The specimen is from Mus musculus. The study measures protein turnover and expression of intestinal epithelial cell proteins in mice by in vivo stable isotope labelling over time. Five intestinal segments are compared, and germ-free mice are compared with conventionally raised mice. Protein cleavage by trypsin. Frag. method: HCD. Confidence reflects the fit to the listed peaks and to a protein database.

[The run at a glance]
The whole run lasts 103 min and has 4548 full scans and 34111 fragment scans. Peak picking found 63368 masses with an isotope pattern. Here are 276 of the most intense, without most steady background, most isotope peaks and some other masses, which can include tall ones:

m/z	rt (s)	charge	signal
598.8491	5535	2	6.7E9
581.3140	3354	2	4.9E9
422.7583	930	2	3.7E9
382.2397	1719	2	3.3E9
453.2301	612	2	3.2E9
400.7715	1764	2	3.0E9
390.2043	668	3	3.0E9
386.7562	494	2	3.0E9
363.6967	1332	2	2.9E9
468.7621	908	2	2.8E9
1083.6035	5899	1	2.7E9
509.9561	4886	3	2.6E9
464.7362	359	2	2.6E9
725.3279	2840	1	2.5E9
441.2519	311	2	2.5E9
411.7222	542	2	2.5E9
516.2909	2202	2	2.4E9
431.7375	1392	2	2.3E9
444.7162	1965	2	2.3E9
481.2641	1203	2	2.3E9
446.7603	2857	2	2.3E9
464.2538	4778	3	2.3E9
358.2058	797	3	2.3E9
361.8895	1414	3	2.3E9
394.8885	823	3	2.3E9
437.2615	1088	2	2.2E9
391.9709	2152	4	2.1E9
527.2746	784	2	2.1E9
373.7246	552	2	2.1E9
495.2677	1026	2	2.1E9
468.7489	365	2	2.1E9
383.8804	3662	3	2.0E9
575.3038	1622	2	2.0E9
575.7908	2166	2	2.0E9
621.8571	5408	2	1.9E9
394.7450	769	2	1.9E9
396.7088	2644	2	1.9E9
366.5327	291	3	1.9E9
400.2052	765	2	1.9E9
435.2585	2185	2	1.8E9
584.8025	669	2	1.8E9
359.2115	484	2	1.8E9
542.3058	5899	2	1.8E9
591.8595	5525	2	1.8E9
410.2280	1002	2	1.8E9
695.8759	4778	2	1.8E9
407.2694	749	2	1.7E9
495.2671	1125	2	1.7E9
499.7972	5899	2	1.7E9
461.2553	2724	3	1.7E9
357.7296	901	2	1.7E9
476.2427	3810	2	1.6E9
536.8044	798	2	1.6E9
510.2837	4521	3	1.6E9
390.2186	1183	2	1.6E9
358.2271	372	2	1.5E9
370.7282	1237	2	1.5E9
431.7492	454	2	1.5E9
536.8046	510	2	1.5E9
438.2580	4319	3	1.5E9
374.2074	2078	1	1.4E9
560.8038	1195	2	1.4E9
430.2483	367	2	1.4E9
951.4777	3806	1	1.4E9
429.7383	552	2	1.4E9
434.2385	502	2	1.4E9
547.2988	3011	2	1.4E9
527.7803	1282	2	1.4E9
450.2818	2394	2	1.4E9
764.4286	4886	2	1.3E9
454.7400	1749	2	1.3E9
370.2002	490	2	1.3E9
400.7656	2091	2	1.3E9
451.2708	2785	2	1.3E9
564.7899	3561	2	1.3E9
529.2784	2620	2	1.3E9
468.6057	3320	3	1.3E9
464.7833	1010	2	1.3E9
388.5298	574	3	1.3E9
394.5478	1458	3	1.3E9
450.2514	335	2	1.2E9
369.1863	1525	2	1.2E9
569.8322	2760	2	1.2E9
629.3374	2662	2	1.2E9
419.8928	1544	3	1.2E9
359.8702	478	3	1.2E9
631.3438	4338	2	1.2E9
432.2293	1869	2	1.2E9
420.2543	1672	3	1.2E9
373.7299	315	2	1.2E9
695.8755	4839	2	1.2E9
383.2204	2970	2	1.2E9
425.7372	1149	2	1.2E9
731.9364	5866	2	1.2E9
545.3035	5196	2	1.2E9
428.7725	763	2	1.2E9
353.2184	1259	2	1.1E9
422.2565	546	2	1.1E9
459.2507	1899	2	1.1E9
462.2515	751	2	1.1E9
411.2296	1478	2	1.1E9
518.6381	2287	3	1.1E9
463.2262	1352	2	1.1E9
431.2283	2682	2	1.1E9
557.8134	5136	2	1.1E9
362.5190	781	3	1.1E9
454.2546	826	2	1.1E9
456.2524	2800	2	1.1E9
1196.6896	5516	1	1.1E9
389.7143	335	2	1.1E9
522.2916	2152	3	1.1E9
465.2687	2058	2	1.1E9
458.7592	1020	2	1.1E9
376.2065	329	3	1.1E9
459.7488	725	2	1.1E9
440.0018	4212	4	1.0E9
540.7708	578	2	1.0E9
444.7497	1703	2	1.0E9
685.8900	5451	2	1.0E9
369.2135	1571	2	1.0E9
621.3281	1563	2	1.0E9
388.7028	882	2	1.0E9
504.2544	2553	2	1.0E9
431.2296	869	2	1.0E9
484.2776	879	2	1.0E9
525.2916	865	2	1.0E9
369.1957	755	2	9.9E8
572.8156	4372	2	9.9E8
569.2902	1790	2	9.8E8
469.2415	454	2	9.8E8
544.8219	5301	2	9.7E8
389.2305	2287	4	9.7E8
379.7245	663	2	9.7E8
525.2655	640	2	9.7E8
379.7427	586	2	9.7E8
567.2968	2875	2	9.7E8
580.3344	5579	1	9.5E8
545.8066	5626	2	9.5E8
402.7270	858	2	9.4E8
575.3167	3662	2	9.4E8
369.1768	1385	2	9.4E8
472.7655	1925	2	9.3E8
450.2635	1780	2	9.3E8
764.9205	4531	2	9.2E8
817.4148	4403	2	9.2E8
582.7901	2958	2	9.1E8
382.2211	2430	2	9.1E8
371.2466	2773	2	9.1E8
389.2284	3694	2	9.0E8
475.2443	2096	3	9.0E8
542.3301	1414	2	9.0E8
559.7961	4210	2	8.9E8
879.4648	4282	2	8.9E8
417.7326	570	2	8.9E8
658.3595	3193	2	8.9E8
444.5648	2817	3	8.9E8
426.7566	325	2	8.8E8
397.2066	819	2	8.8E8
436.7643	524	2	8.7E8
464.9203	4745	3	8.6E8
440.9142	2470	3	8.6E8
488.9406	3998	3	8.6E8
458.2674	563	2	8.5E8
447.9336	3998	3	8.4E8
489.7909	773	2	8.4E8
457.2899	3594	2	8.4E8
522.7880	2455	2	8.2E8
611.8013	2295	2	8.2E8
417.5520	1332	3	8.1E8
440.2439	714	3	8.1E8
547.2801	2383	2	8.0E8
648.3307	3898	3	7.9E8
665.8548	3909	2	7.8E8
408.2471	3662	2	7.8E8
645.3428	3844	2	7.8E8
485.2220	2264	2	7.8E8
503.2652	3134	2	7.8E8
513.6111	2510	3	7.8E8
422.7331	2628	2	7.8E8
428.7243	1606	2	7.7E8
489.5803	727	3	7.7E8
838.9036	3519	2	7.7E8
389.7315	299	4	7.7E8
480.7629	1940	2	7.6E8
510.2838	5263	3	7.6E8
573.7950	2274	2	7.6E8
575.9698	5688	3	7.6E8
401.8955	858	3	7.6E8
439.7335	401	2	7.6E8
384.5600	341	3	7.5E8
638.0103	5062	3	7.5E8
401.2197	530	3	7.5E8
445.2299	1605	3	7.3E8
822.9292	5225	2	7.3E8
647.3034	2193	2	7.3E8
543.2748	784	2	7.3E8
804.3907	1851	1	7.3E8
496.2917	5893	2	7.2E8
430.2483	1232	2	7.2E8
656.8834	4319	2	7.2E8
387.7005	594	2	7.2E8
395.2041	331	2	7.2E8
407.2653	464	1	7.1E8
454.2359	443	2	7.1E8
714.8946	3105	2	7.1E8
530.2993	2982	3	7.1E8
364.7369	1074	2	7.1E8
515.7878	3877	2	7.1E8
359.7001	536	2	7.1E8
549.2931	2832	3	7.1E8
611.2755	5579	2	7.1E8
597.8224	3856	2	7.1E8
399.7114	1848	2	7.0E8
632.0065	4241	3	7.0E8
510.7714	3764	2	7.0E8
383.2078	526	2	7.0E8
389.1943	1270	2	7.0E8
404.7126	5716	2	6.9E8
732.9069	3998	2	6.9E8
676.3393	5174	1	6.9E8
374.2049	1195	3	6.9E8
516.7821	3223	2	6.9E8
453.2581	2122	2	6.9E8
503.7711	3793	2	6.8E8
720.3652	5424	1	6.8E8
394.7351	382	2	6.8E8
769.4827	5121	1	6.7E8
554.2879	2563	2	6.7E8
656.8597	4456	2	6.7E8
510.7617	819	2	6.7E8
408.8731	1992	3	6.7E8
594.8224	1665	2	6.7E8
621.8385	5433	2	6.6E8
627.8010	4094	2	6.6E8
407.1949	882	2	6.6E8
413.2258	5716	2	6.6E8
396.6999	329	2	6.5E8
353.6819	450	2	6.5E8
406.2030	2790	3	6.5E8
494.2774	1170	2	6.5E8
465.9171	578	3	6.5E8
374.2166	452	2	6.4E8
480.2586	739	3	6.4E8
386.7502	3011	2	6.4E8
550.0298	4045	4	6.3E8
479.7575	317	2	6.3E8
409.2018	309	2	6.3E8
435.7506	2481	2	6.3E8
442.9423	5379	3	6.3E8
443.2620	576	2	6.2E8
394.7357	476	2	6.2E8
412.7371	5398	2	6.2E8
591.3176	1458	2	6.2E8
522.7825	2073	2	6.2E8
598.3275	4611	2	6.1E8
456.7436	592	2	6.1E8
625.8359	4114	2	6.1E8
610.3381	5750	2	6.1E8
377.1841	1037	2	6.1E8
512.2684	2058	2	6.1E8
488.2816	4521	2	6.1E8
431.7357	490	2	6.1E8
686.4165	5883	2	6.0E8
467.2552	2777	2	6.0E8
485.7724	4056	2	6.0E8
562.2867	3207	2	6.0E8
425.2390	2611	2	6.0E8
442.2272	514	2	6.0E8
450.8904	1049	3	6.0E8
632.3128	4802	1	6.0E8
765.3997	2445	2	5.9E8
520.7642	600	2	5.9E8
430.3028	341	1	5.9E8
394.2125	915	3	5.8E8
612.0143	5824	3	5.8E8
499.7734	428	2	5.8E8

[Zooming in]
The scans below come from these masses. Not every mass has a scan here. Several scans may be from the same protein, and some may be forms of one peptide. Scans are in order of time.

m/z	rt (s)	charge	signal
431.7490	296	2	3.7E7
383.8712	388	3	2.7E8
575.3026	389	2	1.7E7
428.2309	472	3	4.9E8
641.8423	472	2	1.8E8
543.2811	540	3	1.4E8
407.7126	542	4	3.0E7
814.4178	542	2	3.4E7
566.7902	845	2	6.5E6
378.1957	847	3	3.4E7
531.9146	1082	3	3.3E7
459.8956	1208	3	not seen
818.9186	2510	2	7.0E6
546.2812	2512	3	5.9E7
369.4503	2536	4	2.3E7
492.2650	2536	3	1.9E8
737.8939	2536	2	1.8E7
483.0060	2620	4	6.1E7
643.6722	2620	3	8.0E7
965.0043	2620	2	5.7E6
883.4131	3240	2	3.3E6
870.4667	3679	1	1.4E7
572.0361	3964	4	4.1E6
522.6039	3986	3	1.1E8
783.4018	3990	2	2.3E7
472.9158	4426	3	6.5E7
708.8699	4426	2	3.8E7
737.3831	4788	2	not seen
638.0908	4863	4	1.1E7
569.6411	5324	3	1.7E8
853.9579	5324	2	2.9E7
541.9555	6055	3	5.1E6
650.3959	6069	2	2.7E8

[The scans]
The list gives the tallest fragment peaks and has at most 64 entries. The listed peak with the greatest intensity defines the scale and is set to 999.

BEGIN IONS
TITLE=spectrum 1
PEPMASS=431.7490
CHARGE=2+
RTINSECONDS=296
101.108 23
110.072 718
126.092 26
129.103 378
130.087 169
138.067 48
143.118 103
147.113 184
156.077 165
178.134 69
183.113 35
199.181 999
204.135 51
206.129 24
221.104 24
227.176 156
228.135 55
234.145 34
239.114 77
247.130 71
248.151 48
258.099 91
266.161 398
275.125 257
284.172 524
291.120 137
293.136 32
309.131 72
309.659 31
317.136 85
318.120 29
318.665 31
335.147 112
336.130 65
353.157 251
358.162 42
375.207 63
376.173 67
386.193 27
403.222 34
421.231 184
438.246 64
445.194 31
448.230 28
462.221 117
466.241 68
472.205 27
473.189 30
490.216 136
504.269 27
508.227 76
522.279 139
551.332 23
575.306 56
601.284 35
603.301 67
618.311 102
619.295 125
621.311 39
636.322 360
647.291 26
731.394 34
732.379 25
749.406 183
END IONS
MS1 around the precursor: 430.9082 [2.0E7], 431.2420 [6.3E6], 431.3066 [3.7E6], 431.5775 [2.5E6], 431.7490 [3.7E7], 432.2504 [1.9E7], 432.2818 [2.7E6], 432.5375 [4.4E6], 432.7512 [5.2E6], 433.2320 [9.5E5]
Fragment matches: imm. K = 101.108 | imm. H = 110.072 | y1-H2O = 129.103 | y1-NH3 = 130.087 | y1 = 147.113 | a2 = 199.181 | int. TH-H2O = 221.104 | b2 = 227.176 | int. LN = 228.135 | int. TH = 239.114 | int. HH-CO = 247.130 | y2-H2O = 266.161 | int. HH = 275.125 | y2 = 284.172 | y5-H2O++ = 309.659 | y5++ = 318.665 | int. NTH-H2O = 335.147 | int. NTH = 353.157 | int. THH-H2O = 358.162 | y6++ = 375.207 | int. THH = 376.173 | y3-H2O = 403.222 | y3 = 421.231 | int. LNTH = 466.241 | int. NTHH = 490.216 | y4-H2O = 504.269 | y4 = 522.279 | y5-H2O = 618.311 | y5-NH3 = 619.295 | y5 = 636.322 | y6-H2O = 731.394 | y6-NH3 = 732.379 | y6 = 749.406
Candidate: LLNTHHK
Probability: 0.99
Not ruled out: none
Protein: Stromal cell-derived factor 2-like protein 1 (Sdf2l1, Q9ESP1)

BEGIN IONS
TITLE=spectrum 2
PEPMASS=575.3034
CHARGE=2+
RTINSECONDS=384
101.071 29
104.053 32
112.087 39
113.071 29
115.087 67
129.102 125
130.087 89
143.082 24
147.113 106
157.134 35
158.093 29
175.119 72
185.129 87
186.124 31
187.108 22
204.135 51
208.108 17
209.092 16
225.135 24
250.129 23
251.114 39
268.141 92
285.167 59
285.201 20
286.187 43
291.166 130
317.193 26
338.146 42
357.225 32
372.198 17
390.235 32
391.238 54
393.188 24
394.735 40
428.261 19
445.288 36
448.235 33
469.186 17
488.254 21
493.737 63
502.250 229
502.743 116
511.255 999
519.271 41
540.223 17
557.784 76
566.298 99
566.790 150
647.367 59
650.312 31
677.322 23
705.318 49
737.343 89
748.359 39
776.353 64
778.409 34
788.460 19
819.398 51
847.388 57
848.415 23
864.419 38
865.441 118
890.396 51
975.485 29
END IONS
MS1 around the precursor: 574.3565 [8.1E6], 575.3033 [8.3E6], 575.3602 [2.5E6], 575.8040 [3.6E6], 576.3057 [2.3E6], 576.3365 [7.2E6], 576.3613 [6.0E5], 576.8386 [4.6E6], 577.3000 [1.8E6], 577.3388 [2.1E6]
Fragment matches: a1 = 101.071 | imm. M = 104.053 | imm. R-NH3 = 112.087 | y1-H2O = 129.102 | y1-NH3 = 130.087 | y1 = 147.113 | b2-NH3 = 268.141 | b2 = 285.167 | y2-NH3 = 286.187 | y3-NH3 = 357.225 | b3 = 372.198 | y4-NH3 = 428.261 | y4 = 445.288 | b9-NH3++ = 493.737 | b9++ = 502.250 | precursor-H2O++ = 566.298 | precursor-NH3++ = 566.790 | y6 = 647.367 | a6 = 677.322 | b6 = 705.318 | a7 = 748.359 | b7 = 776.353 | y7 = 778.409 | a8 = 819.398 | b8 = 847.388 | y8-NH3 = 848.415 | y8 = 865.441
Candidate: QRSMAMAARK
Probability: 0.99
Not ruled out: none
Protein: Myosin-9 (Myh9, Q8VDD5)

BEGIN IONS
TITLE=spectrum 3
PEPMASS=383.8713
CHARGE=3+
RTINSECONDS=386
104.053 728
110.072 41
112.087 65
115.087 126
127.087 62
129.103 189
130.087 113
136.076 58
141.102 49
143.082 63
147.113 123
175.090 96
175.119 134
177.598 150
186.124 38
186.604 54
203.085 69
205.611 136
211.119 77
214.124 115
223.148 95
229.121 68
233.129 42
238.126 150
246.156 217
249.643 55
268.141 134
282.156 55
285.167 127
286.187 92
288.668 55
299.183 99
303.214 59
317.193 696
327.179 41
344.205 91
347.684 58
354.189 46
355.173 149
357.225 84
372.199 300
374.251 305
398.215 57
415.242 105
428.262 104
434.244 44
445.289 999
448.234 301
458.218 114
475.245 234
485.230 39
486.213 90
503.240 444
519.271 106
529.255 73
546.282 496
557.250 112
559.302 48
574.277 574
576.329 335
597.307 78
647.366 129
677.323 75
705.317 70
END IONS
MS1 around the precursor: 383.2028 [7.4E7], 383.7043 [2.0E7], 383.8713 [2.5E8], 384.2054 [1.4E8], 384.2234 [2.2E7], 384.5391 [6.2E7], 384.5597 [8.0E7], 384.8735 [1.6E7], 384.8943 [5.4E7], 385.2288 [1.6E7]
Same neutral mass as scan 2, in a different charge state and at about the same time. Recurring here: scan 2's b2, b3, b6, y1, y4 and y6.
Fragment matches: imm. M = 104.053 | imm. R-NH3 = 112.087 | int. AA-CO = 115.087 | y1-H2O = 129.103 | y1-NH3 = 130.087 | int. AA = 143.082 | y1 = 147.113 | int. MA-CO = 175.090 | b3-H2O++ = 177.598 | b3++ = 186.604 | int. MA = 203.085 | y4++ = 223.148 | b2-NH3 = 268.141 | b2 = 285.167 | y2-NH3 = 286.187 | y5++ = 288.668 | int. AAR = 299.183 | y2 = 303.214 | a3 = 344.205 | b3-H2O = 354.189 | b3-NH3 = 355.173 | y3-NH3 = 357.225 | b3 = 372.199 | y3 = 374.251 | y4-NH3 = 428.262 | y4 = 445.289 | a4 = 475.245 | b4-H2O = 485.230 | b4-NH3 = 486.213 | b4 = 503.240 | a5 = 546.282 | b5-NH3 = 557.250 | y5-NH3 = 559.302 | b5 = 574.277 | y5 = 576.329 | y6 = 647.366 | a6 = 677.323 | b6 = 705.317
Candidate: QRSMAMAARK
Probability: 0.99
Not ruled out: none
Protein: Myosin-9 (Myh9, Q8VDD5)

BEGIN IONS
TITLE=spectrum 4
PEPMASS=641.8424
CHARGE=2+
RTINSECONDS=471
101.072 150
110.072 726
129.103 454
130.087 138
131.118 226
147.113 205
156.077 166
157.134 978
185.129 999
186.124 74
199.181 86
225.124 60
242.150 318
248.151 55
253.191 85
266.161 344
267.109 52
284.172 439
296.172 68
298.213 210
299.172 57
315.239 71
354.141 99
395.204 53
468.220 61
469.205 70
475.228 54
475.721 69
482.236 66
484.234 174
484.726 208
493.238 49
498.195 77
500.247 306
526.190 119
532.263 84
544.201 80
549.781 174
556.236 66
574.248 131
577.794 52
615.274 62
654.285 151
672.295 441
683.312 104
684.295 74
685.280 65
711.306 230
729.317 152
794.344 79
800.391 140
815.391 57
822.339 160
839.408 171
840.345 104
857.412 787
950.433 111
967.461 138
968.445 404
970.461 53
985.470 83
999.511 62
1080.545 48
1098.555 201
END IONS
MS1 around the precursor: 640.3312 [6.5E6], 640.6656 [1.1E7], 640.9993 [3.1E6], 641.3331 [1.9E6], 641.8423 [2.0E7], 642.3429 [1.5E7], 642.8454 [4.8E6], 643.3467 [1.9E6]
Fragment matches: imm. Q = 101.072 | imm. H = 110.072 | y1-H2O = 129.103 | y1-NH3 = 130.087 | y1 = 147.113 | a2 = 157.134 | b2 = 185.129 | int. GK = 186.124 | int. LQ = 242.150 | y2-H2O = 266.161 | int. EH = 267.109 | y2 = 284.172 | b3 = 298.213 | int. LQG = 299.172 | int. SEH = 354.141 | y3-H2O = 395.204 | y4-H2O = 482.236 | y9-H2O++ = 484.234 | y9-NH3++ = 484.726 | y9++ = 493.238 | y4 = 500.247 | y10++ = 549.781 | y5 = 615.274 | y6-H2O = 654.285 | y6 = 672.295 | y7 = 800.391 | y8-H2O = 839.408 | y8 = 857.412 | y9-H2O = 967.461 | y9-NH3 = 968.445 | y9 = 985.470 | b10 = 999.511 | y10-H2O = 1080.545 | y10 = 1098.555
Candidate: ALLQGKGDSEHK
Probability: 0.99
Not ruled out: none
Protein: Myosin-9 (Myh9, Q8VDD5)

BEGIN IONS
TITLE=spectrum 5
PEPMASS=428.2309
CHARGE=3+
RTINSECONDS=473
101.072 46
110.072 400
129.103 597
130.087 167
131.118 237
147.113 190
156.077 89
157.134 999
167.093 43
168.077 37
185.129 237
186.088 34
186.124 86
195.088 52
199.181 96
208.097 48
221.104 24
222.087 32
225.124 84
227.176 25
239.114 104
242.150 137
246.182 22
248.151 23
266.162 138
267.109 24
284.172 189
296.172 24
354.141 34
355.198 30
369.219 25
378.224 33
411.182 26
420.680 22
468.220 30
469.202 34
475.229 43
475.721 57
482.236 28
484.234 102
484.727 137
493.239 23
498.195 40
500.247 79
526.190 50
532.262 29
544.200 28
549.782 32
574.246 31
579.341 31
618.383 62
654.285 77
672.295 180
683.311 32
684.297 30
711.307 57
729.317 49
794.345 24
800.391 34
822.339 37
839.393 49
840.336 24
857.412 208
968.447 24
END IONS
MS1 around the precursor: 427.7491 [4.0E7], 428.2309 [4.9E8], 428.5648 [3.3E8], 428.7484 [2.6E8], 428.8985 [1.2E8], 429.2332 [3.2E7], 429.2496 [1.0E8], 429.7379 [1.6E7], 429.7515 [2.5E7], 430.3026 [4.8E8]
Same neutral mass as scan 4, in a different charge state and at about the same time. The peaks in common include that scan's y1, y2, y4, y6, y7, y8, y9++ and y10++.
Fragment matches: imm. Q = 101.072 | imm. H = 110.072 | y1-H2O = 129.103 | y1-NH3 = 130.087 | y1 = 147.113 | a2 = 157.134 | b2 = 185.129 | int. QG = 186.088 | int. GK = 186.124 | int. LL-CO = 199.181 | int. LL = 227.176 | int. EH-CO = 239.114 | int. LQ = 242.150 | y2-H2O = 266.162 | int. EH = 267.109 | y2 = 284.172 | int. SEH = 354.141 | y4-H2O = 482.236 | y9-H2O++ = 484.234 | y9-NH3++ = 484.727 | y9++ = 493.239 | y4 = 500.247 | y10++ = 549.782 | y6-H2O = 654.285 | y6 = 672.295 | y7 = 800.391 | y8 = 857.412 | y9-NH3 = 968.447
Candidate: ALLQGKGDSEHK
Probability: 0.99
Not ruled out: none
Protein: Myosin-9 (Myh9, Q8VDD5)

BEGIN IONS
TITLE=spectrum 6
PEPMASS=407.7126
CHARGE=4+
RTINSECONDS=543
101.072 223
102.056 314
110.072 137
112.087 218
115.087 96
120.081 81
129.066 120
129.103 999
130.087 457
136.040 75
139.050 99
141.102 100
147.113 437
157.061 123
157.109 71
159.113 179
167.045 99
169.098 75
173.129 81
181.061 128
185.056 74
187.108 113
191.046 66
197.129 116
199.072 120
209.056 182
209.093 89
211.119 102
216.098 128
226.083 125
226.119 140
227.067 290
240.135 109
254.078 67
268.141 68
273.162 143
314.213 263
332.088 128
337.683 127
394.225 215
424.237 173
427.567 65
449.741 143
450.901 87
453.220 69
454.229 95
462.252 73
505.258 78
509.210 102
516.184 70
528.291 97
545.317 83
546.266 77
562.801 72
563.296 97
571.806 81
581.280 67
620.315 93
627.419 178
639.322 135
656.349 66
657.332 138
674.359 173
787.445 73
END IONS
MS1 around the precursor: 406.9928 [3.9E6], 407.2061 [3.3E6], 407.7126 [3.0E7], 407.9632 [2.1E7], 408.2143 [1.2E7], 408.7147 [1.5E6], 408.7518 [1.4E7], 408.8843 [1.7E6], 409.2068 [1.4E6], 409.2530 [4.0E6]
Fragment matches: imm. Q = 101.072 | imm. E = 102.056 | imm. R-NH3 = 112.087 | y1-H2O = 129.103 | y1-NH3 = 130.087 | y1 = 147.113 | a2 = 216.098 | b2-H2O = 226.083 | b2-NH3 = 227.067 | y4++ = 273.162 | y5++ = 337.683 | y6++ = 394.225 | y10+++ = 424.237 | y7-NH3++ = 449.741 | y11+++ = 462.252 | y4-NH3 = 528.291 | y4 = 545.317 | b10++ = 620.315 | y5-H2O = 656.349 | y5-NH3 = 657.332 | y5 = 674.359 | y6 = 787.445
Candidate: NENARQQLERQNK
Probability: 0.99
Not ruled out: none
Protein: Myosin-9 (Myh9, Q8VDD5)

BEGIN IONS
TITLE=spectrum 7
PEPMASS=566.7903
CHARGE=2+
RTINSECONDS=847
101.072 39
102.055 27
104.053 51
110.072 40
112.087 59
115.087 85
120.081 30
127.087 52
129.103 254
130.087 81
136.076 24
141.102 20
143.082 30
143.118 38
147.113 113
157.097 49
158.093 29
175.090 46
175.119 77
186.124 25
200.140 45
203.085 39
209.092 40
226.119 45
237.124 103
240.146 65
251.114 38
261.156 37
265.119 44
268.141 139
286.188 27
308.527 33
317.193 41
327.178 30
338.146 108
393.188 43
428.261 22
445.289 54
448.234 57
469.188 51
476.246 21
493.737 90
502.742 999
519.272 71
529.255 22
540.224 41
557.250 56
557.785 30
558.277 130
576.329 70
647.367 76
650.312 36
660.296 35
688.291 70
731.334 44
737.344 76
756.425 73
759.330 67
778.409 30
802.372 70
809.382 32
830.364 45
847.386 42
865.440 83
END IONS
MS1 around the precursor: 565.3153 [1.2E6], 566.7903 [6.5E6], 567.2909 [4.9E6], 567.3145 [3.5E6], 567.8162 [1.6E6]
Against scan 3, this peptide measures about 17.03 Da lighter. Shared peaks include scan 3's y1, y4, y5 and y6. Moved by the same mass: scan 3's b2 to 268.141, b5 to 557.250, b6 to 688.291.
Fragment matches: imm. Q = 101.072 | imm. M = 104.053 | imm. R-NH3 = 112.087 | y1-H2O = 129.103 | y1-NH3 = 130.087 | y1 = 147.113 | a2 = 240.146 | b2-NH3 = 251.114 | b2 = 268.141 | y2-NH3 = 286.188 | a3 = 327.178 | b3-NH3 = 338.146 | y4-NH3 = 428.261 | y4 = 445.289 | b4-NH3 = 469.188 | b9++ = 493.737 | a5 = 529.255 | b5-NH3 = 540.224 | b5 = 557.250 | precursor-H2O++ = 557.785 | precursor-NH3++ = 558.277 | y5 = 576.329 | y6 = 647.367 | a6 = 660.296 | b6 = 688.291 | a7 = 731.334 | b7 = 759.330 | y7 = 778.409 | a8 = 802.372 | b8 = 830.364 | y8 = 865.440
Candidate: [Gln->pyro-Glu]-QRSMAMAARK
Probability: 0.99
Not ruled out: none
Protein: Myosin-9 (Myh9, Q8VDD5)

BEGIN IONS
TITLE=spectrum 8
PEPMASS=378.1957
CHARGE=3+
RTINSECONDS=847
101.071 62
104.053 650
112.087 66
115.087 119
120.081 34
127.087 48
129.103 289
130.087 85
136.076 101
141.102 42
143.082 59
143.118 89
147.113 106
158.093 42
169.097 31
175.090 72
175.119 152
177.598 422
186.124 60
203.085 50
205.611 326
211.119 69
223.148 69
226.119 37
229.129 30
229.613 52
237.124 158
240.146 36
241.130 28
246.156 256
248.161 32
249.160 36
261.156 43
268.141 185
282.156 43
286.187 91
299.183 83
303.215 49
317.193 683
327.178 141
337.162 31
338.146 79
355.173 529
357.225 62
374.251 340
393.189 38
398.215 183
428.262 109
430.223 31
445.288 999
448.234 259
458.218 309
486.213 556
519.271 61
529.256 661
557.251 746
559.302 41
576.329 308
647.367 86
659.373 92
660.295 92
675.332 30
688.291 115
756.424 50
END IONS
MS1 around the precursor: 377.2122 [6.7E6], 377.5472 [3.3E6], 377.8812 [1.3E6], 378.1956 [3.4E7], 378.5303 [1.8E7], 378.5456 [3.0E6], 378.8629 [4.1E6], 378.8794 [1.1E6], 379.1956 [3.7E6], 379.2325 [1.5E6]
The same neutral mass as scan 7, at another charge and at about the same time. Shared peaks include that scan's b2, b5, b6, y1, y4, y5 and y6.
Fragment matches: imm. Q = 101.071 | imm. M = 104.053 | imm. R-NH3 = 112.087 | int. AA-CO = 115.087 | y1-H2O = 129.103 | y1-NH3 = 130.087 | int. AA = 143.082 | y1 = 147.113 | int. MA-CO = 175.090 | int. MA = 203.085 | y4++ = 223.148 | a2 = 240.146 | b2 = 268.141 | y2-NH3 = 286.187 | int. AAR = 299.183 | y2 = 303.215 | a3 = 327.178 | b3-H2O = 337.162 | b3-NH3 = 338.146 | b3 = 355.173 | y3-NH3 = 357.225 | y3 = 374.251 | y4-NH3 = 428.262 | int. MAAR = 430.223 | y4 = 445.288 | a4 = 458.218 | b4 = 486.213 | a5 = 529.256 | b5 = 557.251 | y5-NH3 = 559.302 | y5 = 576.329 | y6 = 647.367 | a6 = 660.295 | b6 = 688.291
Candidate: [Gln->pyro-Glu]-QRSMAMAARK
Probability: 0.99
Not ruled out: none
Protein: Myosin-9 (Myh9, Q8VDD5)

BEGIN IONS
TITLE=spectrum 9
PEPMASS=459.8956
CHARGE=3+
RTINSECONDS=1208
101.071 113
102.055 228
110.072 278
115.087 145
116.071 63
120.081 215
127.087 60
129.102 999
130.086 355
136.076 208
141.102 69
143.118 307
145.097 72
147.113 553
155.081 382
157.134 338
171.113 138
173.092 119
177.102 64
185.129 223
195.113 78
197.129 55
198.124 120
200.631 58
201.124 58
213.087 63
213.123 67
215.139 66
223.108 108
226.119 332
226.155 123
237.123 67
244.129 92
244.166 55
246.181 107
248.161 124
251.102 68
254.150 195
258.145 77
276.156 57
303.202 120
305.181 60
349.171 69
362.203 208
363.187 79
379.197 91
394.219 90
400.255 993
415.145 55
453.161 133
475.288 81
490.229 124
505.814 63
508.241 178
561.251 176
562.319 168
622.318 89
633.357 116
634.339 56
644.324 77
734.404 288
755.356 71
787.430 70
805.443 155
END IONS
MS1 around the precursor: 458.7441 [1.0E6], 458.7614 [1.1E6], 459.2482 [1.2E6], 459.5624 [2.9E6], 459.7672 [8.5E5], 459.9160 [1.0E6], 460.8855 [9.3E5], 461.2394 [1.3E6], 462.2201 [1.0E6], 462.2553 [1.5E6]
Fragment matches: imm. Q = 101.071 | imm. E = 102.055 | y1-H2O = 129.102 | y1-NH3 = 130.086 | imm. Y = 136.076 | y1 = 147.113 | b2-H2O = 198.124 | y4++ = 200.631 | y2 = 246.181 | int. PGV = 254.150 | y5++ = 258.145 | y3 = 303.202 | b3 = 379.197 | y4 = 400.255 | b4-H2O = 490.229 | b4 = 508.241 | y6 = 644.324 | y7-NH3 = 755.356
Candidate: KSYEPQEDPGVK isolated at M+1
Probability: 0.99
Not ruled out: none
Protein: Transaldolase (Taldo1, Q93092)

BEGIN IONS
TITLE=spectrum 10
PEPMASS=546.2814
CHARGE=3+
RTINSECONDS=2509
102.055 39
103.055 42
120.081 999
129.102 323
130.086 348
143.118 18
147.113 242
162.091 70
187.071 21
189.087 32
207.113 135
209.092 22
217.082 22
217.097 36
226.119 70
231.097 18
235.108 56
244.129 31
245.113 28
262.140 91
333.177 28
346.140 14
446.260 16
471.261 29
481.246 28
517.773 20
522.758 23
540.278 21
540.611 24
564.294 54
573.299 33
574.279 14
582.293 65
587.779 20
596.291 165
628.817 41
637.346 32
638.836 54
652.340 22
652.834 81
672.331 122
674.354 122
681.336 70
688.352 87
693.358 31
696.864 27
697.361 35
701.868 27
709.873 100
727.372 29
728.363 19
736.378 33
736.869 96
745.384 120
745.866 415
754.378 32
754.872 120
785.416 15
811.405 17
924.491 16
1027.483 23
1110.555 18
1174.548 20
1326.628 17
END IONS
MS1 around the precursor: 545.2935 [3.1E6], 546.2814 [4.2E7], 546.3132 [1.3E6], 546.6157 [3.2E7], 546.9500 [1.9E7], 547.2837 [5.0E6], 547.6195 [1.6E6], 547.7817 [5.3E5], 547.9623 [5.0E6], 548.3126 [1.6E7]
Fragment matches: imm. E = 102.055 | imm. F = 120.081 | y1-H2O = 129.102 | y1-NH3 = 130.086 | y1 = 147.113 | int. EG = 187.071 | int. SE-CO = 189.087 | a2 = 207.113 | int. SE = 217.082 | b2-H2O = 217.097 | int. TE = 231.097 | b2 = 235.108 | y2-H2O = 244.129 | y2-NH3 = 245.113 | y2 = 262.140 | y3 = 333.177 | b3-H2O = 346.140 | y4 = 446.260 | b8++ = 481.246 | precursor-H2O+++ = 540.278 | precursor-NH3+++ = 540.611 | b10-NH3++ = 587.779 | b10++ = 596.291 | y11++ = 637.346 | b11++ = 652.834 | b12++ = 688.352 | y12-NH3++ = 693.358 | y12++ = 701.868 | y13-H2O++ = 736.378 | y13++ = 745.384 | b13++ = 745.866 | b10-NH3 = 1174.548
Candidate: FSEGERVRTELADK
Probability: 0.99
Not ruled out: none
Protein: Myosin-9 (Myh9, Q8VDD5)

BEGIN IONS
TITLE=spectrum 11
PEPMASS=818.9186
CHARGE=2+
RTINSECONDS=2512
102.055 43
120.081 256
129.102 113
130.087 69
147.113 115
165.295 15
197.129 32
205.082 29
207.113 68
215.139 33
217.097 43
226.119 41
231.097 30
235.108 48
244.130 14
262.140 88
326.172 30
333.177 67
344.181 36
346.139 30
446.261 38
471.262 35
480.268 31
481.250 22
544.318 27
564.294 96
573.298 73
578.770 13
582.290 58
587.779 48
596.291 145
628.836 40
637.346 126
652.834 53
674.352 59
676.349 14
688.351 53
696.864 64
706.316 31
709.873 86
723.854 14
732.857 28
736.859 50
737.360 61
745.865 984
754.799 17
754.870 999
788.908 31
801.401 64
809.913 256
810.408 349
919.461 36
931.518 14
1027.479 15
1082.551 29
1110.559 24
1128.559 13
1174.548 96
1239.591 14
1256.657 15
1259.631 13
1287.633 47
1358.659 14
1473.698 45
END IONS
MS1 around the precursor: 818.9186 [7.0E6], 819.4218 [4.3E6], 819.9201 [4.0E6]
The same neutral mass as scan 10, in a different charge state and at about the same time. The peaks in common include scan 10's b11++, b12++, b13++, y1, y2, y3, y4 and y11++.
Fragment matches: imm. E = 102.055 | imm. F = 120.081 | y1-H2O = 129.102 | y1-NH3 = 130.087 | y1 = 147.113 | a2 = 207.113 | b2-H2O = 217.097 | int. TE = 231.097 | b2 = 235.108 | y2-H2O = 244.130 | y2 = 262.140 | int. TEL-H2O = 326.172 | y3 = 333.177 | int. TEL = 344.181 | b3-H2O = 346.139 | y4 = 446.261 | b8++ = 481.250 | y9++ = 544.318 | b10-NH3++ = 587.779 | b10++ = 596.291 | y11-NH3++ = 628.836 | y11++ = 637.346 | b11++ = 652.834 | y6 = 676.349 | b12++ = 688.351 | b6 = 706.316 | b13-H2O++ = 736.859 | b13-H2O++ isotope = 737.360 | b13++ = 745.865 | precursor-H2O++ = 809.913 | precursor-NH3++ = 810.408 | y8 = 931.518 | b10-NH3 = 1174.548 | y11-NH3 = 1256.657 | b11-NH3 = 1287.633 | b12-NH3 = 1358.659 | b13-NH3 = 1473.698
Candidate: FSEGERVRTELADK
Probability: 0.99
Not ruled out: none
Protein: Myosin-9 (Myh9, Q8VDD5)

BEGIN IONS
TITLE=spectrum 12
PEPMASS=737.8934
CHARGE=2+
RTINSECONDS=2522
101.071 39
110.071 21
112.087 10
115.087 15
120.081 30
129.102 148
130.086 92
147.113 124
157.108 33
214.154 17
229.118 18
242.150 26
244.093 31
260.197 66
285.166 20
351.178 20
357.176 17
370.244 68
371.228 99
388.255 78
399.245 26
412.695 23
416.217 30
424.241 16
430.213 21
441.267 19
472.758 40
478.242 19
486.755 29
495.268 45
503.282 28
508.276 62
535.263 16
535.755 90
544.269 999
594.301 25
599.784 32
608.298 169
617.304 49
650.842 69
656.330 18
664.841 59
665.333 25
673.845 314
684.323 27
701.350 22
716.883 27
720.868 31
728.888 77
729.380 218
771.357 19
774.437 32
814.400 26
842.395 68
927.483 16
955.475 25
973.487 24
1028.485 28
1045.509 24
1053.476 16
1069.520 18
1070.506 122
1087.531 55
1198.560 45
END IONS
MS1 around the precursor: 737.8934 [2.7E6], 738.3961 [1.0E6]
Fragment matches: imm. Q = 101.071 | imm. R-NH3 = 112.087 | y1-H2O = 129.102 | y1-NH3 = 130.086 | y1 = 147.113 | int. QL-CO = 214.154 | int. LD = 229.118 | int. QL = 242.150 | int. DQ = 244.093 | y2 = 260.197 | b2 = 285.166 | int. LDQ = 357.176 | y3-H2O = 370.244 | y3-NH3 = 371.228 | y3 = 388.255 | b3-NH3 = 424.241 | b7++ = 430.213 | b3 = 441.267 | b8-NH3++ = 478.242 | b8++ = 486.755 | y4 = 503.282 | b9-H2O++ = 535.263 | b9-NH3++ = 535.755 | b9++ = 544.269 | b10-NH3++ = 599.784 | b10++ = 608.298 | y11-H2O++ = 650.842 | b11-NH3++ = 656.330 | b11++ = 664.841 | b5-NH3 = 684.323 | b5 = 701.350 | precursor-H2O++ = 728.888 | precursor-NH3++ = 729.380 | b6-NH3 = 771.357 | y7 = 774.437 | b7-NH3 = 842.395 | b8-NH3 = 955.475 | b9-H2O = 1069.520 | b9-NH3 = 1070.506 | b9 = 1087.531 | b10-NH3 = 1198.560
Candidate: RQRMESALDQLK
Probability: 0.99
Not ruled out: none
Protein: Transaldolase (Taldo1, Q93092)

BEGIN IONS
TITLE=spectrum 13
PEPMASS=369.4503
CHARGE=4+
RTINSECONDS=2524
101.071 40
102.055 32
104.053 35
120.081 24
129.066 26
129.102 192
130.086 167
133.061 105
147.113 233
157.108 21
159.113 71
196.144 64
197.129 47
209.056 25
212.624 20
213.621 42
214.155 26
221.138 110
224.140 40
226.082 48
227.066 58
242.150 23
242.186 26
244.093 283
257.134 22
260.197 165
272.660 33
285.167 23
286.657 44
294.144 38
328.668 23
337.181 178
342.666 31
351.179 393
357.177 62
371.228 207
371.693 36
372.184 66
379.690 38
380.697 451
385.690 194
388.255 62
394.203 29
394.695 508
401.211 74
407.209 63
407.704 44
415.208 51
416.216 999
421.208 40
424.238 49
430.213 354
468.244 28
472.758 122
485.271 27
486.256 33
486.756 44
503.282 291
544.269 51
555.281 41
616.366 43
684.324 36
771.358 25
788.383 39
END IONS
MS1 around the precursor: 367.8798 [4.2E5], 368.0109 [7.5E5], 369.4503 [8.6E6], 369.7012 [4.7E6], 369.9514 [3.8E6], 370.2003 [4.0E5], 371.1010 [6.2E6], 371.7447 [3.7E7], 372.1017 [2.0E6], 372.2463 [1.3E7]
The same neutral mass as scan 12, in a different charge state and at about the same time. Recurring here: that scan's b2, b7++, b8++, b9++, y1, y2, y3 and y4.
Fragment matches: imm. Q = 101.071 | imm. E = 102.055 | imm. M = 104.053 | y1-H2O = 129.102 | y1-NH3 = 130.086 | y1 = 147.113 | b3-NH3++ = 212.624 | int. QL-CO = 214.155 | b3++ = 221.138 | int. QL = 242.150 | y2-H2O = 242.186 | int. DQ = 244.093 | y2 = 260.197 | b2 = 285.167 | b4++ = 286.657 | b5-NH3++ = 342.666 | b5++ = 351.179 | int. LDQ = 357.177 | y3-NH3 = 371.228 | b6-H2O++ = 385.690 | y3 = 388.255 | b6++ = 394.695 | b7-H2O++ = 421.208 | b3-NH3 = 424.238 | b7++ = 430.213 | y4-H2O = 485.271 | y4-NH3 = 486.256 | b8++ = 486.756 | y4 = 503.282 | b9++ = 544.269 | b4-NH3 = 555.281 | y5 = 616.366 | b5-NH3 = 684.324 | b6-NH3 = 771.358 | b6 = 788.383
Candidate: RQRMESALDQLK
Probability: 0.99
Not ruled out: none
Protein: Transaldolase (Taldo1, Q93092)

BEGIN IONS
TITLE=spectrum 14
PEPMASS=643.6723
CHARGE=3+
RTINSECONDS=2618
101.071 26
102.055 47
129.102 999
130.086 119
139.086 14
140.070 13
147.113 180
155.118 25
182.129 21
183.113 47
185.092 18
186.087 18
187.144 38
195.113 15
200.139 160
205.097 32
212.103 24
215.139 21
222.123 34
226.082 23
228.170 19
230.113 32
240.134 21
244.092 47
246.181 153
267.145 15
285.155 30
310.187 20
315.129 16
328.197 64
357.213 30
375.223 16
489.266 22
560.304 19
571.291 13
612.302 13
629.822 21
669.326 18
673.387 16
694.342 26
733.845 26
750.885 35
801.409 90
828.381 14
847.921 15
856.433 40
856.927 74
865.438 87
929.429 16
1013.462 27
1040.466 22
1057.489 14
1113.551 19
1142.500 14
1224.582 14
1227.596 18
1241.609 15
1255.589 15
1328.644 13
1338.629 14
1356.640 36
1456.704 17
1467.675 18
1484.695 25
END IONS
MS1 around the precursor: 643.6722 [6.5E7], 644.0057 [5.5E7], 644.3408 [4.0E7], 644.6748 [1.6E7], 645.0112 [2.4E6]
Fragment matches: imm. Q = 101.071 | imm. E = 102.055 | y1-H2O = 129.102 | y1-NH3 = 130.086 | y1 = 147.113 | b2-H2O = 182.129 | b2-NH3 = 183.113 | b2 = 200.139 | y2-H2O = 228.170 | y2 = 246.181 | b3-H2O = 310.187 | int. ANE = 315.129 | b3 = 328.197 | y3-H2O = 357.213 | y3 = 375.223 | y4 = 489.266 | y5 = 560.304 | y11++ = 629.822 | y6 = 673.387 | y12++ = 694.342 | y13++ = 750.885 | y14++ = 801.409 | y15-H2O++ = 856.433 | y15-NH3++ = 856.927 | y15++ = 865.438 | y11-NH3 = 1241.609
Candidate: AKQTLENERGELANEVK
Probability: 0.99
Not ruled out: none
Protein: Myosin-9 (Myh9, Q8VDD5)

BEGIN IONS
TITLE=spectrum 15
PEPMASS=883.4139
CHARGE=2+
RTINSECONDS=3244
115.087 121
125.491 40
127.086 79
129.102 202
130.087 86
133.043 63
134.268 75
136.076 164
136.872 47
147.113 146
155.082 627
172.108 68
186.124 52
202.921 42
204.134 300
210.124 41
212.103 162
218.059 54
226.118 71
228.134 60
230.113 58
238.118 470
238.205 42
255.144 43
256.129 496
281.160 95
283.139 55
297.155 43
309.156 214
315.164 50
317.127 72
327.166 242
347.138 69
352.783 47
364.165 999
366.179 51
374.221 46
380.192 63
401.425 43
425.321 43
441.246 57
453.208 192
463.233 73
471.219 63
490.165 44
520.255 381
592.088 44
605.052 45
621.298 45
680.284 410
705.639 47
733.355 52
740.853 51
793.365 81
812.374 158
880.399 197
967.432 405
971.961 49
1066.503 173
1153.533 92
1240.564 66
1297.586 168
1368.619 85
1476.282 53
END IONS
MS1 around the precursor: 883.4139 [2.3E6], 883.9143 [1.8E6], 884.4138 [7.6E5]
Fragment matches: a2 = 115.087 | int. PG-CO = 127.086 | y1-H2O = 129.102 | y1-NH3 = 130.087 | imm. C(cam) = 133.043 | y1 = 147.113 | int. PG = 155.082 | y2-H2O = 186.124 | y2 = 204.134 | int. GTA-H2O = 212.103 | int. C[Carbamidomethyl]G = 218.059 | int. APG = 226.118 | int. GTA = 230.113 | int. PGT-H2O = 238.118 | int. PGT = 256.129 | b4 = 297.155 | int. C[Carbamidomethyl]GV = 317.127 | int. APGT = 327.166 | y3-NH3 = 347.138 | y3 = 364.165 | b5-H2O = 380.192 | y4 = 463.233 | int. PGTAGS = 471.219 | y5 = 520.255 | y6 = 680.284 | y7 = 793.365 | y17++ = 812.374 | y8 = 880.399 | y9 = 967.432 | y10 = 1066.503 | y11 = 1153.533 | y12 = 1240.564 | y13 = 1297.586 | y14 = 1368.619
Candidate: AAPGTAGSSVSSIC[Carbamidomethyl]GVC[Carbamidomethyl]GK
Probability: 0.99
Not ruled out: none
Protein: MICAL-like protein 2 (Micall2, Q3TN34)

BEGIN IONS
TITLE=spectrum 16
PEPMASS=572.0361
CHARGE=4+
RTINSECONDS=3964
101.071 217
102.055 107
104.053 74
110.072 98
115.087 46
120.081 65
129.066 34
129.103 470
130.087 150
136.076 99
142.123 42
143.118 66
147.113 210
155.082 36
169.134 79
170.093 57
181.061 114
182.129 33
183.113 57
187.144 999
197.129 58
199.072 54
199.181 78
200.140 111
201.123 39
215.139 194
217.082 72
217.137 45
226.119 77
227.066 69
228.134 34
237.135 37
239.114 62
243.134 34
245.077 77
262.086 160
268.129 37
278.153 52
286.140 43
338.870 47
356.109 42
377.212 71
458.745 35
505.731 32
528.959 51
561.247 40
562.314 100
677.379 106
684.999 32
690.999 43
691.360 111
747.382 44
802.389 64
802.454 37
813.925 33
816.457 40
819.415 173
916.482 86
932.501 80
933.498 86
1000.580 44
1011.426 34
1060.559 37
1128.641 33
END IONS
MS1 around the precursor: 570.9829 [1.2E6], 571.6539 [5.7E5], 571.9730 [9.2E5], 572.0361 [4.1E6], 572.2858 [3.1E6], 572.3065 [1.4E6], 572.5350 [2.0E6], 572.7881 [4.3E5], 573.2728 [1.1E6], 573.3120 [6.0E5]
Fragment matches: imm. Q = 101.071 | imm. E = 102.055 | imm. M = 104.053 | imm. H = 110.072 | y1-H2O = 129.103 | y1-NH3 = 130.087 | y1 = 147.113 | a2 = 187.144 | b2-H2O = 197.129 | int. AK = 200.140 | b2 = 215.139 | int. ED-CO = 217.082 | int. ED-H2O = 227.066 | int. TH = 239.114 | int. LE = 243.134 | int. ED = 245.077 | y4 = 562.314 | y17+++ = 690.999 | y5 = 691.360 | y6-NH3 = 802.389 | y13++ = 813.925 | y6 = 819.415 | y7 = 932.501 | y7 isotope = 933.498 | y8 = 1060.559
Candidate: TLEDEAKTHEAQIQEMRQK
Probability: 0.90
Not ruled out: none
Protein: Myosin-9 (Myh9, Q8VDD5)

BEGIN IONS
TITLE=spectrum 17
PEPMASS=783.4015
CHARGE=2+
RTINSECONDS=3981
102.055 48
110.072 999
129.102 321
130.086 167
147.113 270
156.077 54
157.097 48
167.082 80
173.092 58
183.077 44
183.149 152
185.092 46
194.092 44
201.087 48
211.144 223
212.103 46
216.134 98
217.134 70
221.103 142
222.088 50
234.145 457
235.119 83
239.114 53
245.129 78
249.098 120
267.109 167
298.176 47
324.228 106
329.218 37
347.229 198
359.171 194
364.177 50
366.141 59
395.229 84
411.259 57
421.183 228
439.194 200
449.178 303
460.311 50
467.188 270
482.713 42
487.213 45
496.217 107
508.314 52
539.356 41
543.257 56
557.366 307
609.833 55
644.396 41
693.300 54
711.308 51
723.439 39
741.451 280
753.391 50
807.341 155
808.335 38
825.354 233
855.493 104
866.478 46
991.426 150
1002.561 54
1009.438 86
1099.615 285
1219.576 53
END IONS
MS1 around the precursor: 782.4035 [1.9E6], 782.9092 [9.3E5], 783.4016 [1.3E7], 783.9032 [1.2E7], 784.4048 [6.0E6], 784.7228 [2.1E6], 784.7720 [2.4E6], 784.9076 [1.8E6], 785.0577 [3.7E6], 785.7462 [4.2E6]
Fragment matches: a1 = 102.055 | imm. H = 110.072 | y1-H2O = 129.102 | y1-NH3 = 130.086 | y1 = 147.113 | int. PS-CO = 157.097 | int. PS-H2O = 167.082 | a2 = 173.092 | b2-H2O = 183.077 | int. PL-CO = 183.149 | int. PS = 185.092 | b2 = 201.087 | int. PL = 211.144 | int. NP = 212.103 | y2-H2O = 216.134 | int. PF-CO = 217.134 | y2 = 234.145 | int. HP = 235.119 | int. EH-CO = 239.114 | int. PF = 245.129 | int. EH-H2O = 249.098 | int. EH = 267.109 | int. SPL = 298.176 | int. PLL = 324.228 | y3-H2O = 329.218 | y3 = 347.229 | int. PFN = 359.171 | int. PSPL = 395.229 | int. SPLL = 411.259 | a4 = 439.194 | b4-H2O = 449.178 | y4 = 460.311 | b4 = 467.188 | b9-H2O++ = 496.217 | int. PSPLL = 508.314 | y5-H2O = 539.356 | int. PFNPS = 543.257 | y5 = 557.366 | y11-H2O++ = 609.833 | y6 = 644.396 | b6-H2O = 693.300 | b6 = 711.308 | y7-H2O = 723.439 | y7 = 741.451 | b7-H2O = 807.341 | b7 = 825.354 | y8 = 855.493 | b9-H2O = 991.426 | y9 = 1002.561 | b9 = 1009.438 | y10 = 1099.615 | b11 = 1219.576
Candidate: EAEHPFNPSPLLSK
Probability: 0.99
Not ruled out: none
Protein: Cytochrome P450 2D26 (Cyp2d26, Q8CIM7)

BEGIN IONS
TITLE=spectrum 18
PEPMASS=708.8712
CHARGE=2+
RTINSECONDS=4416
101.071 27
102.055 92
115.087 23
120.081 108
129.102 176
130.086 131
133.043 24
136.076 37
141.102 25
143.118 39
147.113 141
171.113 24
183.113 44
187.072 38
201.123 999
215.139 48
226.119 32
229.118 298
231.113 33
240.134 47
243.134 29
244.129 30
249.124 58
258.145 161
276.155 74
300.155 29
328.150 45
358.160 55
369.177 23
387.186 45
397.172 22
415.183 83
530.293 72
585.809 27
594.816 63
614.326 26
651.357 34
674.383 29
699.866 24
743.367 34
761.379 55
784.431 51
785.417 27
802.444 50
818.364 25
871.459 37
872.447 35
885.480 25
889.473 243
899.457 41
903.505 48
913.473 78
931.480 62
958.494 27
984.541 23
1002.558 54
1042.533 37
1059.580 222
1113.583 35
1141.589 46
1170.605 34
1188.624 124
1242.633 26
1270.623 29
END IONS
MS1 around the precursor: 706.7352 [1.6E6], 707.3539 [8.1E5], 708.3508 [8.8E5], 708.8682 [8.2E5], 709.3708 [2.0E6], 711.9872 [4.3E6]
Fragment matches: imm. Q = 101.071 | imm. E = 102.055 | y1-H2O = 129.102 | y1-NH3 = 130.086 | int. GL-CO = 143.118 | y1 = 147.113 | int. GL = 171.113 | int. EG = 187.072 | a2 = 201.123 | int. LE-CO = 215.139 | b2 = 229.118 | int. LE = 243.134 | y2-H2O = 258.145 | y2 = 276.155 | int. LEG = 300.155 | b3 = 358.160 | y3-H2O = 387.186 | b4-H2O = 397.172 | b4 = 415.183 | y9++ = 530.293 | y10-H2O++ = 585.809 | y10++ = 594.816 | y11++ = 651.357 | y5 = 674.383 | precursor-H2O++ = 699.866 | y6-H2O = 784.431 | y6-NH3 = 785.417 | y6 = 802.444 | y7-H2O = 871.459 | y7-NH3 = 872.447 | y7 = 889.473 | b8 = 899.457 | y8-H2O = 984.541 | y8 = 1002.558 | y9 = 1059.580 | a10 = 1113.583 | b10 = 1141.589 | y10-H2O = 1170.605 | y10 = 1188.624 | a11 = 1242.633 | b11 = 1270.623
Candidate: DLEGLSQRLEEK
Probability: 0.99
Not ruled out: none
Protein: Myosin-9 (Myh9, Q8VDD5)

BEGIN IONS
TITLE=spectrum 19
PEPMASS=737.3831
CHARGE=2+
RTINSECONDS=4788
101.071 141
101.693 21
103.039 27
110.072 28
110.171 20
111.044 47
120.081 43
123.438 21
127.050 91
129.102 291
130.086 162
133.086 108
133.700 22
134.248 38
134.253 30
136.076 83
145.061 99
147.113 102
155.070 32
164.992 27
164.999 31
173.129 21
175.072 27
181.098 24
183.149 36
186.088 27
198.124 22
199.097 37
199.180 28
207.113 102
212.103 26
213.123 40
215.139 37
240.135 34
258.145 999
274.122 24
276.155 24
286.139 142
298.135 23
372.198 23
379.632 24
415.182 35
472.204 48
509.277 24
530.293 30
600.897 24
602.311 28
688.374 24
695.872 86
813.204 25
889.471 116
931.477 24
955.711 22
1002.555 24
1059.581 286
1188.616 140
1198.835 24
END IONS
Relative to scan 18, the neutral mass is about 57.02 Da heavier. The peaks in common include that scan's y1, y2, y7, y8, y9, y9++ and y10. Moved by the same mass: scan 18's b2 to 286.139, b3 to 415.182, b4 to 472.204.
Fragment matches: imm. Q = 101.071 | y1-H2O = 129.102 | y1-NH3 = 130.086 | a1 = 145.061 | y1 = 147.113 | a2 = 258.145 | y2 = 276.155 | b2 = 286.139 | int. SQR = 372.198 | b3 = 415.182 | b4 = 472.204 | y9++ = 530.293 | y7 = 889.471 | y8 = 1002.555 | y9 = 1059.581 | y10 = 1188.616
Candidate: [Carbamidomethyl]-DLEGLSQRLEEK
Probability: 0.70
Not ruled out: other 0.30
Protein: Myosin-9 (Myh9, Q8VDD5), if the peptide is right

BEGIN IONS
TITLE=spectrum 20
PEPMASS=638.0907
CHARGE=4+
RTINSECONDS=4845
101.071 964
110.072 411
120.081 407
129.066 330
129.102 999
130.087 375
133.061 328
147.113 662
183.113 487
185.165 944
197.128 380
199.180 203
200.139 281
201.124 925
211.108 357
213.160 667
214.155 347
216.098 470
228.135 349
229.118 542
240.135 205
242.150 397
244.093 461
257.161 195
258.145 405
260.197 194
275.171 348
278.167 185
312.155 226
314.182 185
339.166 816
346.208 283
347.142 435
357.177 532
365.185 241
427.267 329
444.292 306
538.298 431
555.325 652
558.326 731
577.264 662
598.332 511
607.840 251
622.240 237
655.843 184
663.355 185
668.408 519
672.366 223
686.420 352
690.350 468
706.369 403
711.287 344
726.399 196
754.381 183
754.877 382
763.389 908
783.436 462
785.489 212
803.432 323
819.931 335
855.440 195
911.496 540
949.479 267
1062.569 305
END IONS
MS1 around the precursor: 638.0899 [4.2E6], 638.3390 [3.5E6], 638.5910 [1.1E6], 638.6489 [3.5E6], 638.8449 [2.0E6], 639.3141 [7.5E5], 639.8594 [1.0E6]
Fragment matches: imm. Q = 101.071 | imm. H = 110.072 | y1-H2O = 129.102 | y1-NH3 = 130.087 | y1 = 147.113 | b2-NH3 = 183.113 | b2 = 200.139 | y2-H2O = 257.161 | y2-NH3 = 258.145 | y2 = 275.171 | b5++ = 278.167 | b3 = 314.182 | y3 = 346.208 | int. QID = 357.177 | b4 = 427.267 | b5-NH3 = 538.298 | b5 = 555.325 | y10++ = 598.332 | y11++ = 655.843 | b6 = 668.408 | y12++ = 706.369 | y6 = 726.399 | y13-H2O++ = 754.381 | y13-NH3++ = 754.877 | y13++ = 763.389 | b7 = 783.436 | y14++ = 819.931 | y7 = 855.440 | b8 = 911.496
Candidate: KANLQIDQINTDLNLERSHAQK
Probability: 0.99
Not ruled out: none
Protein: Myosin-9 (Myh9, Q8VDD5)

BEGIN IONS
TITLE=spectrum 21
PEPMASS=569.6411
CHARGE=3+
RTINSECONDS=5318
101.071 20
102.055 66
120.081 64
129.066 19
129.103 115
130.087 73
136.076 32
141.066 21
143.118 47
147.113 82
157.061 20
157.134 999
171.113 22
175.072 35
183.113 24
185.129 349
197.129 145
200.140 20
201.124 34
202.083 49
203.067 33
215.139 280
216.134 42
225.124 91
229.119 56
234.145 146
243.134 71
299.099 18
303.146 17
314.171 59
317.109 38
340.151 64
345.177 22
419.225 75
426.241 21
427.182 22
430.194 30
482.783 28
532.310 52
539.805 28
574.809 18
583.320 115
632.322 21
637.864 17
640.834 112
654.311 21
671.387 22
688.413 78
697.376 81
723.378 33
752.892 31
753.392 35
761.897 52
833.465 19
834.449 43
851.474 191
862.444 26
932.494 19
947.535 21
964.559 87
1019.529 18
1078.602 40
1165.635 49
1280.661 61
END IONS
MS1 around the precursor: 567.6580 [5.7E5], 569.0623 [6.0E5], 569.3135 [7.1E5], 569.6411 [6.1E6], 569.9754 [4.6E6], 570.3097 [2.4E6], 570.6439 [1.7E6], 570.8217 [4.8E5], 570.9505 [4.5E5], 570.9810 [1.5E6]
Fragment matches: imm. Q = 101.071 | imm. E = 102.055 | y1-H2O = 129.103 | y1-NH3 = 130.087 | imm. Y = 136.076 | int. IG-CO = 143.118 | y1 = 147.113 | a2 = 157.134 | int. IG = 171.113 | int. DS-CO = 175.072 | b2 = 185.129 | int. LD-CO = 201.124 | int. SN = 202.083 | int. DS = 203.067 | int. LE-CO = 215.139 | y2-H2O = 216.134 | int. LE-H2O = 225.124 | int. LD = 229.119 | y2 = 234.145 | int. LE = 243.134 | int. DSN-H2O = 299.099 | b3 = 314.171 | int. DSN = 317.109 | y3-NH3 = 345.177 | y4 = 419.225 | y7++ = 426.241 | int. LDSN = 430.194 | y8++ = 482.783 | y5 = 532.310 | y9++ = 539.805 | y10-NH3++ = 574.809 | y10++ = 583.320 | y11-NH3++ = 632.322 | y11++ = 640.834 | y6-NH3 = 671.387 | y6 = 688.413 | y12++ = 697.376 | y13-H2O++ = 752.892 | y13-NH3++ = 753.392 | y13++ = 761.897 | y7-H2O = 833.465 | y7-NH3 = 834.449 | y7 = 851.474 | y8-NH3 = 947.535 | y8 = 964.559 | y9 = 1078.602 | y10 = 1165.635 | y11 = 1280.661
Candidate: ALELDSNLYRIGQSK
Probability: 0.99
Not ruled out: none
Protein: Myosin-9 (Myh9, Q8VDD5)

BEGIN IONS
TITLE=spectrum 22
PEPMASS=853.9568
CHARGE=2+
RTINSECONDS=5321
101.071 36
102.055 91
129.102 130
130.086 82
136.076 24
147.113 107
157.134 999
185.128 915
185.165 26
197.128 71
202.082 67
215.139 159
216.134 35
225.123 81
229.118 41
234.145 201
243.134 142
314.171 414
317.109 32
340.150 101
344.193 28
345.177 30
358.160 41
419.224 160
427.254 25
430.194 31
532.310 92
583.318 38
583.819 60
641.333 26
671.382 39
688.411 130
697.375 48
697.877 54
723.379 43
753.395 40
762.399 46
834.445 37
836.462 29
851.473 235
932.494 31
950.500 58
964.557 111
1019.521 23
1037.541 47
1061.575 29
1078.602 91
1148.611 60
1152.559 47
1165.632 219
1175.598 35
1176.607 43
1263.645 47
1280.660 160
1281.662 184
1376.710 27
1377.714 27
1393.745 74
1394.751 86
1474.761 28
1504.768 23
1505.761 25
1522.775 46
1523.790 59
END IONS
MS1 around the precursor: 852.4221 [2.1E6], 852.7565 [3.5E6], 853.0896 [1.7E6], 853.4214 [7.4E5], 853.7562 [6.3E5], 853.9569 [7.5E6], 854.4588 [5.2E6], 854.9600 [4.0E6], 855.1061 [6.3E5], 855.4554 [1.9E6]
The same neutral mass as scan 21, in a different charge state and at about the same time. The peaks in common include scan 21's y6, y7, y8, y9, y10, y10++, y11 and y12++.
Fragment matches: imm. Q = 101.071 | imm. E = 102.055 | y1-H2O = 129.102 | y1-NH3 = 130.086 | imm. Y = 136.076 | y1 = 147.113 | a2 = 157.134 | b2 = 185.128 | int. SN = 202.082 | int. LE-CO = 215.139 | y2-H2O = 216.134 | int. LE-H2O = 225.123 | int. LD = 229.118 | y2 = 234.145 | int. LE = 243.134 | b3 = 314.171 | int. DSN = 317.109 | int. ELD-H2O = 340.150 | y3-H2O = 344.193 | y3-NH3 = 345.177 | int. ELD = 358.160 | y4 = 419.224 | b4 = 427.254 | int. LDSN = 430.194 | y5 = 532.310 | y10++ = 583.318 | y6-NH3 = 671.382 | y6 = 688.411 | y12++ = 697.375 | y12++ isotope = 697.877 | y7-NH3 = 834.445 | y7 = 851.473 | y8 = 964.557 | y9-NH3 = 1061.575 | y9 = 1078.602 | y10-NH3 = 1148.611 | y10 = 1165.632 | b10 = 1175.598 | b10 isotope = 1176.607 | y11 = 1280.660 | y11 isotope = 1281.662 | y12-NH3 = 1376.710 | y12-NH3 isotope = 1377.714 | y12 = 1393.745 | y12 isotope = 1394.751 | y13-H2O = 1504.768 | y13-NH3 = 1505.761 | y13 = 1522.775 | y13 isotope = 1523.790
Candidate: ALELDSNLYRIGQSK
Probability: 0.99
Not ruled out: none
Protein: Myosin-9 (Myh9, Q8VDD5)

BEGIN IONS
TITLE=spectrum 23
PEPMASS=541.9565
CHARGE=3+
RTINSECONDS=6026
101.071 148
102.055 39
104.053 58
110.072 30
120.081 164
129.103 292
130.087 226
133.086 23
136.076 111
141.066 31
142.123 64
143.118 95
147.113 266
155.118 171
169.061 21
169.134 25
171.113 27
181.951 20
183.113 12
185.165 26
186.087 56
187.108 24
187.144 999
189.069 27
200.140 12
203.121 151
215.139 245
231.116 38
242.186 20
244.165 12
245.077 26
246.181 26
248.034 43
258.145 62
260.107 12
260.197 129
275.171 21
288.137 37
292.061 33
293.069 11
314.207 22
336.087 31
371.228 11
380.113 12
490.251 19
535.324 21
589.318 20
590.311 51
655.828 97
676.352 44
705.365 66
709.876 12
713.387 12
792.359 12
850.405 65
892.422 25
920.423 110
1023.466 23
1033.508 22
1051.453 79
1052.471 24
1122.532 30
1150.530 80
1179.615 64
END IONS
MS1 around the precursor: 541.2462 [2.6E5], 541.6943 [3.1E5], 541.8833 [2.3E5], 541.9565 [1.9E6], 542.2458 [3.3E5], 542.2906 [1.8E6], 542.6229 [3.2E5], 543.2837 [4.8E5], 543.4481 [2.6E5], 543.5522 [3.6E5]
Fragment matches: imm. E = 102.055 | imm. M = 104.053 | imm. F = 120.081 | y1-H2O = 129.103 | y1-NH3 = 130.087 | y1 = 147.113 | a2 = 187.144 | int. MG = 189.069 | int. VM-CO = 203.121 | b2 = 215.139 | int. VM = 231.116 | y2-H2O = 242.186 | int. MGA = 260.107 | y2 = 260.197 | int. VMG = 288.137 | b3 = 314.207 | y3-H2O = 371.228 | y11++ = 590.311 | y12++ = 655.828 | y13++ = 705.365 | y11 = 1179.615
Candidate: TIVMGASFRNTGEIK
Probability: 0.90
Not ruled out: none
Protein: Transaldolase (Taldo1, Q93092)

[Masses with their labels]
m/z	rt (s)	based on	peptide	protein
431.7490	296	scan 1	LLNTHHK	Sdf2l1
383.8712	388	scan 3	QRSMAMAARK	Myh9
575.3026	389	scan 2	QRSMAMAARK	Myh9
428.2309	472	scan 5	ALLQGKGDSEHK	Myh9
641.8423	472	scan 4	ALLQGKGDSEHK	Myh9
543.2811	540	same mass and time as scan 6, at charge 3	NENARQQLERQNK	Myh9
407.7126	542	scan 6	NENARQQLERQNK	Myh9
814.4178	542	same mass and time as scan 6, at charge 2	NENARQQLERQNK	Myh9
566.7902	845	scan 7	[Gln->pyro-Glu]-QRSMAMAARK	Myh9
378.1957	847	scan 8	[Gln->pyro-Glu]-QRSMAMAARK	Myh9
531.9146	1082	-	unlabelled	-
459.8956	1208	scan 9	KSYEPQEDPGVK isolated at M+1	Taldo1
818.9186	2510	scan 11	FSEGERVRTELADK	Myh9
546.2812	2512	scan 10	FSEGERVRTELADK	Myh9
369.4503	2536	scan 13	RQRMESALDQLK	Taldo1
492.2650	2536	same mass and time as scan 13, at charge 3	RQRMESALDQLK	Taldo1
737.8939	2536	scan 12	RQRMESALDQLK	Taldo1
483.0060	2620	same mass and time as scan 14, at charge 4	AKQTLENERGELANEVK	Myh9
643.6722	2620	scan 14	AKQTLENERGELANEVK	Myh9
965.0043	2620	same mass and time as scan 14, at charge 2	AKQTLENERGELANEVK	Myh9
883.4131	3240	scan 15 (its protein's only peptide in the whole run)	AAPGTAGSSVSSIC[Carbamidomethyl]GVC[Carbamidomethyl]GK	Micall2 (rests on one peptide)
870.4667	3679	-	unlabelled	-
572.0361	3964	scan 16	TLEDEAKTHEAQIQEMRQK	Myh9
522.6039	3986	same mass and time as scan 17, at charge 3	EAEHPFNPSPLLSK	Cyp2d26
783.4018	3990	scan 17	EAEHPFNPSPLLSK	Cyp2d26
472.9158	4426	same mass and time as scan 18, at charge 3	DLEGLSQRLEEK	Myh9
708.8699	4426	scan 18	DLEGLSQRLEEK	Myh9
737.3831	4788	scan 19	[Carbamidomethyl]-DLEGLSQRLEEK (uncertain)	Myh9, if the peptide is right
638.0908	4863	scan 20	KANLQIDQINTDLNLERSHAQK	Myh9
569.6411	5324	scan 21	ALELDSNLYRIGQSK	Myh9
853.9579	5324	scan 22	ALELDSNLYRIGQSK	Myh9
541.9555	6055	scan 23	TIVMGASFRNTGEIK	Taldo1
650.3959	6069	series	likely a PEG-type polymer or detergent, one of a series with steps of C2H4O	-

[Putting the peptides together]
- Scans 2, 3, 4, 5, 6, 7, 8, 10, 11, 14, 16, 18, 20, 21 and 22: 9 peptides of Myosin-9 (Myh9, Q8VDD5). These scans cover residues 746-760, 1175-1193, 1218-1246, 1261-1274, 1393-1404, 1604-1613 and 1754-1788 of its 1960 residues. Scan 19 may belong here too.
- Scans 9, 12, 13 and 23: 3 peptides of Transaldolase (Taldo1, Q93092). These scans cover residues 8-19, 204-215 and 231-245 of its 337 residues.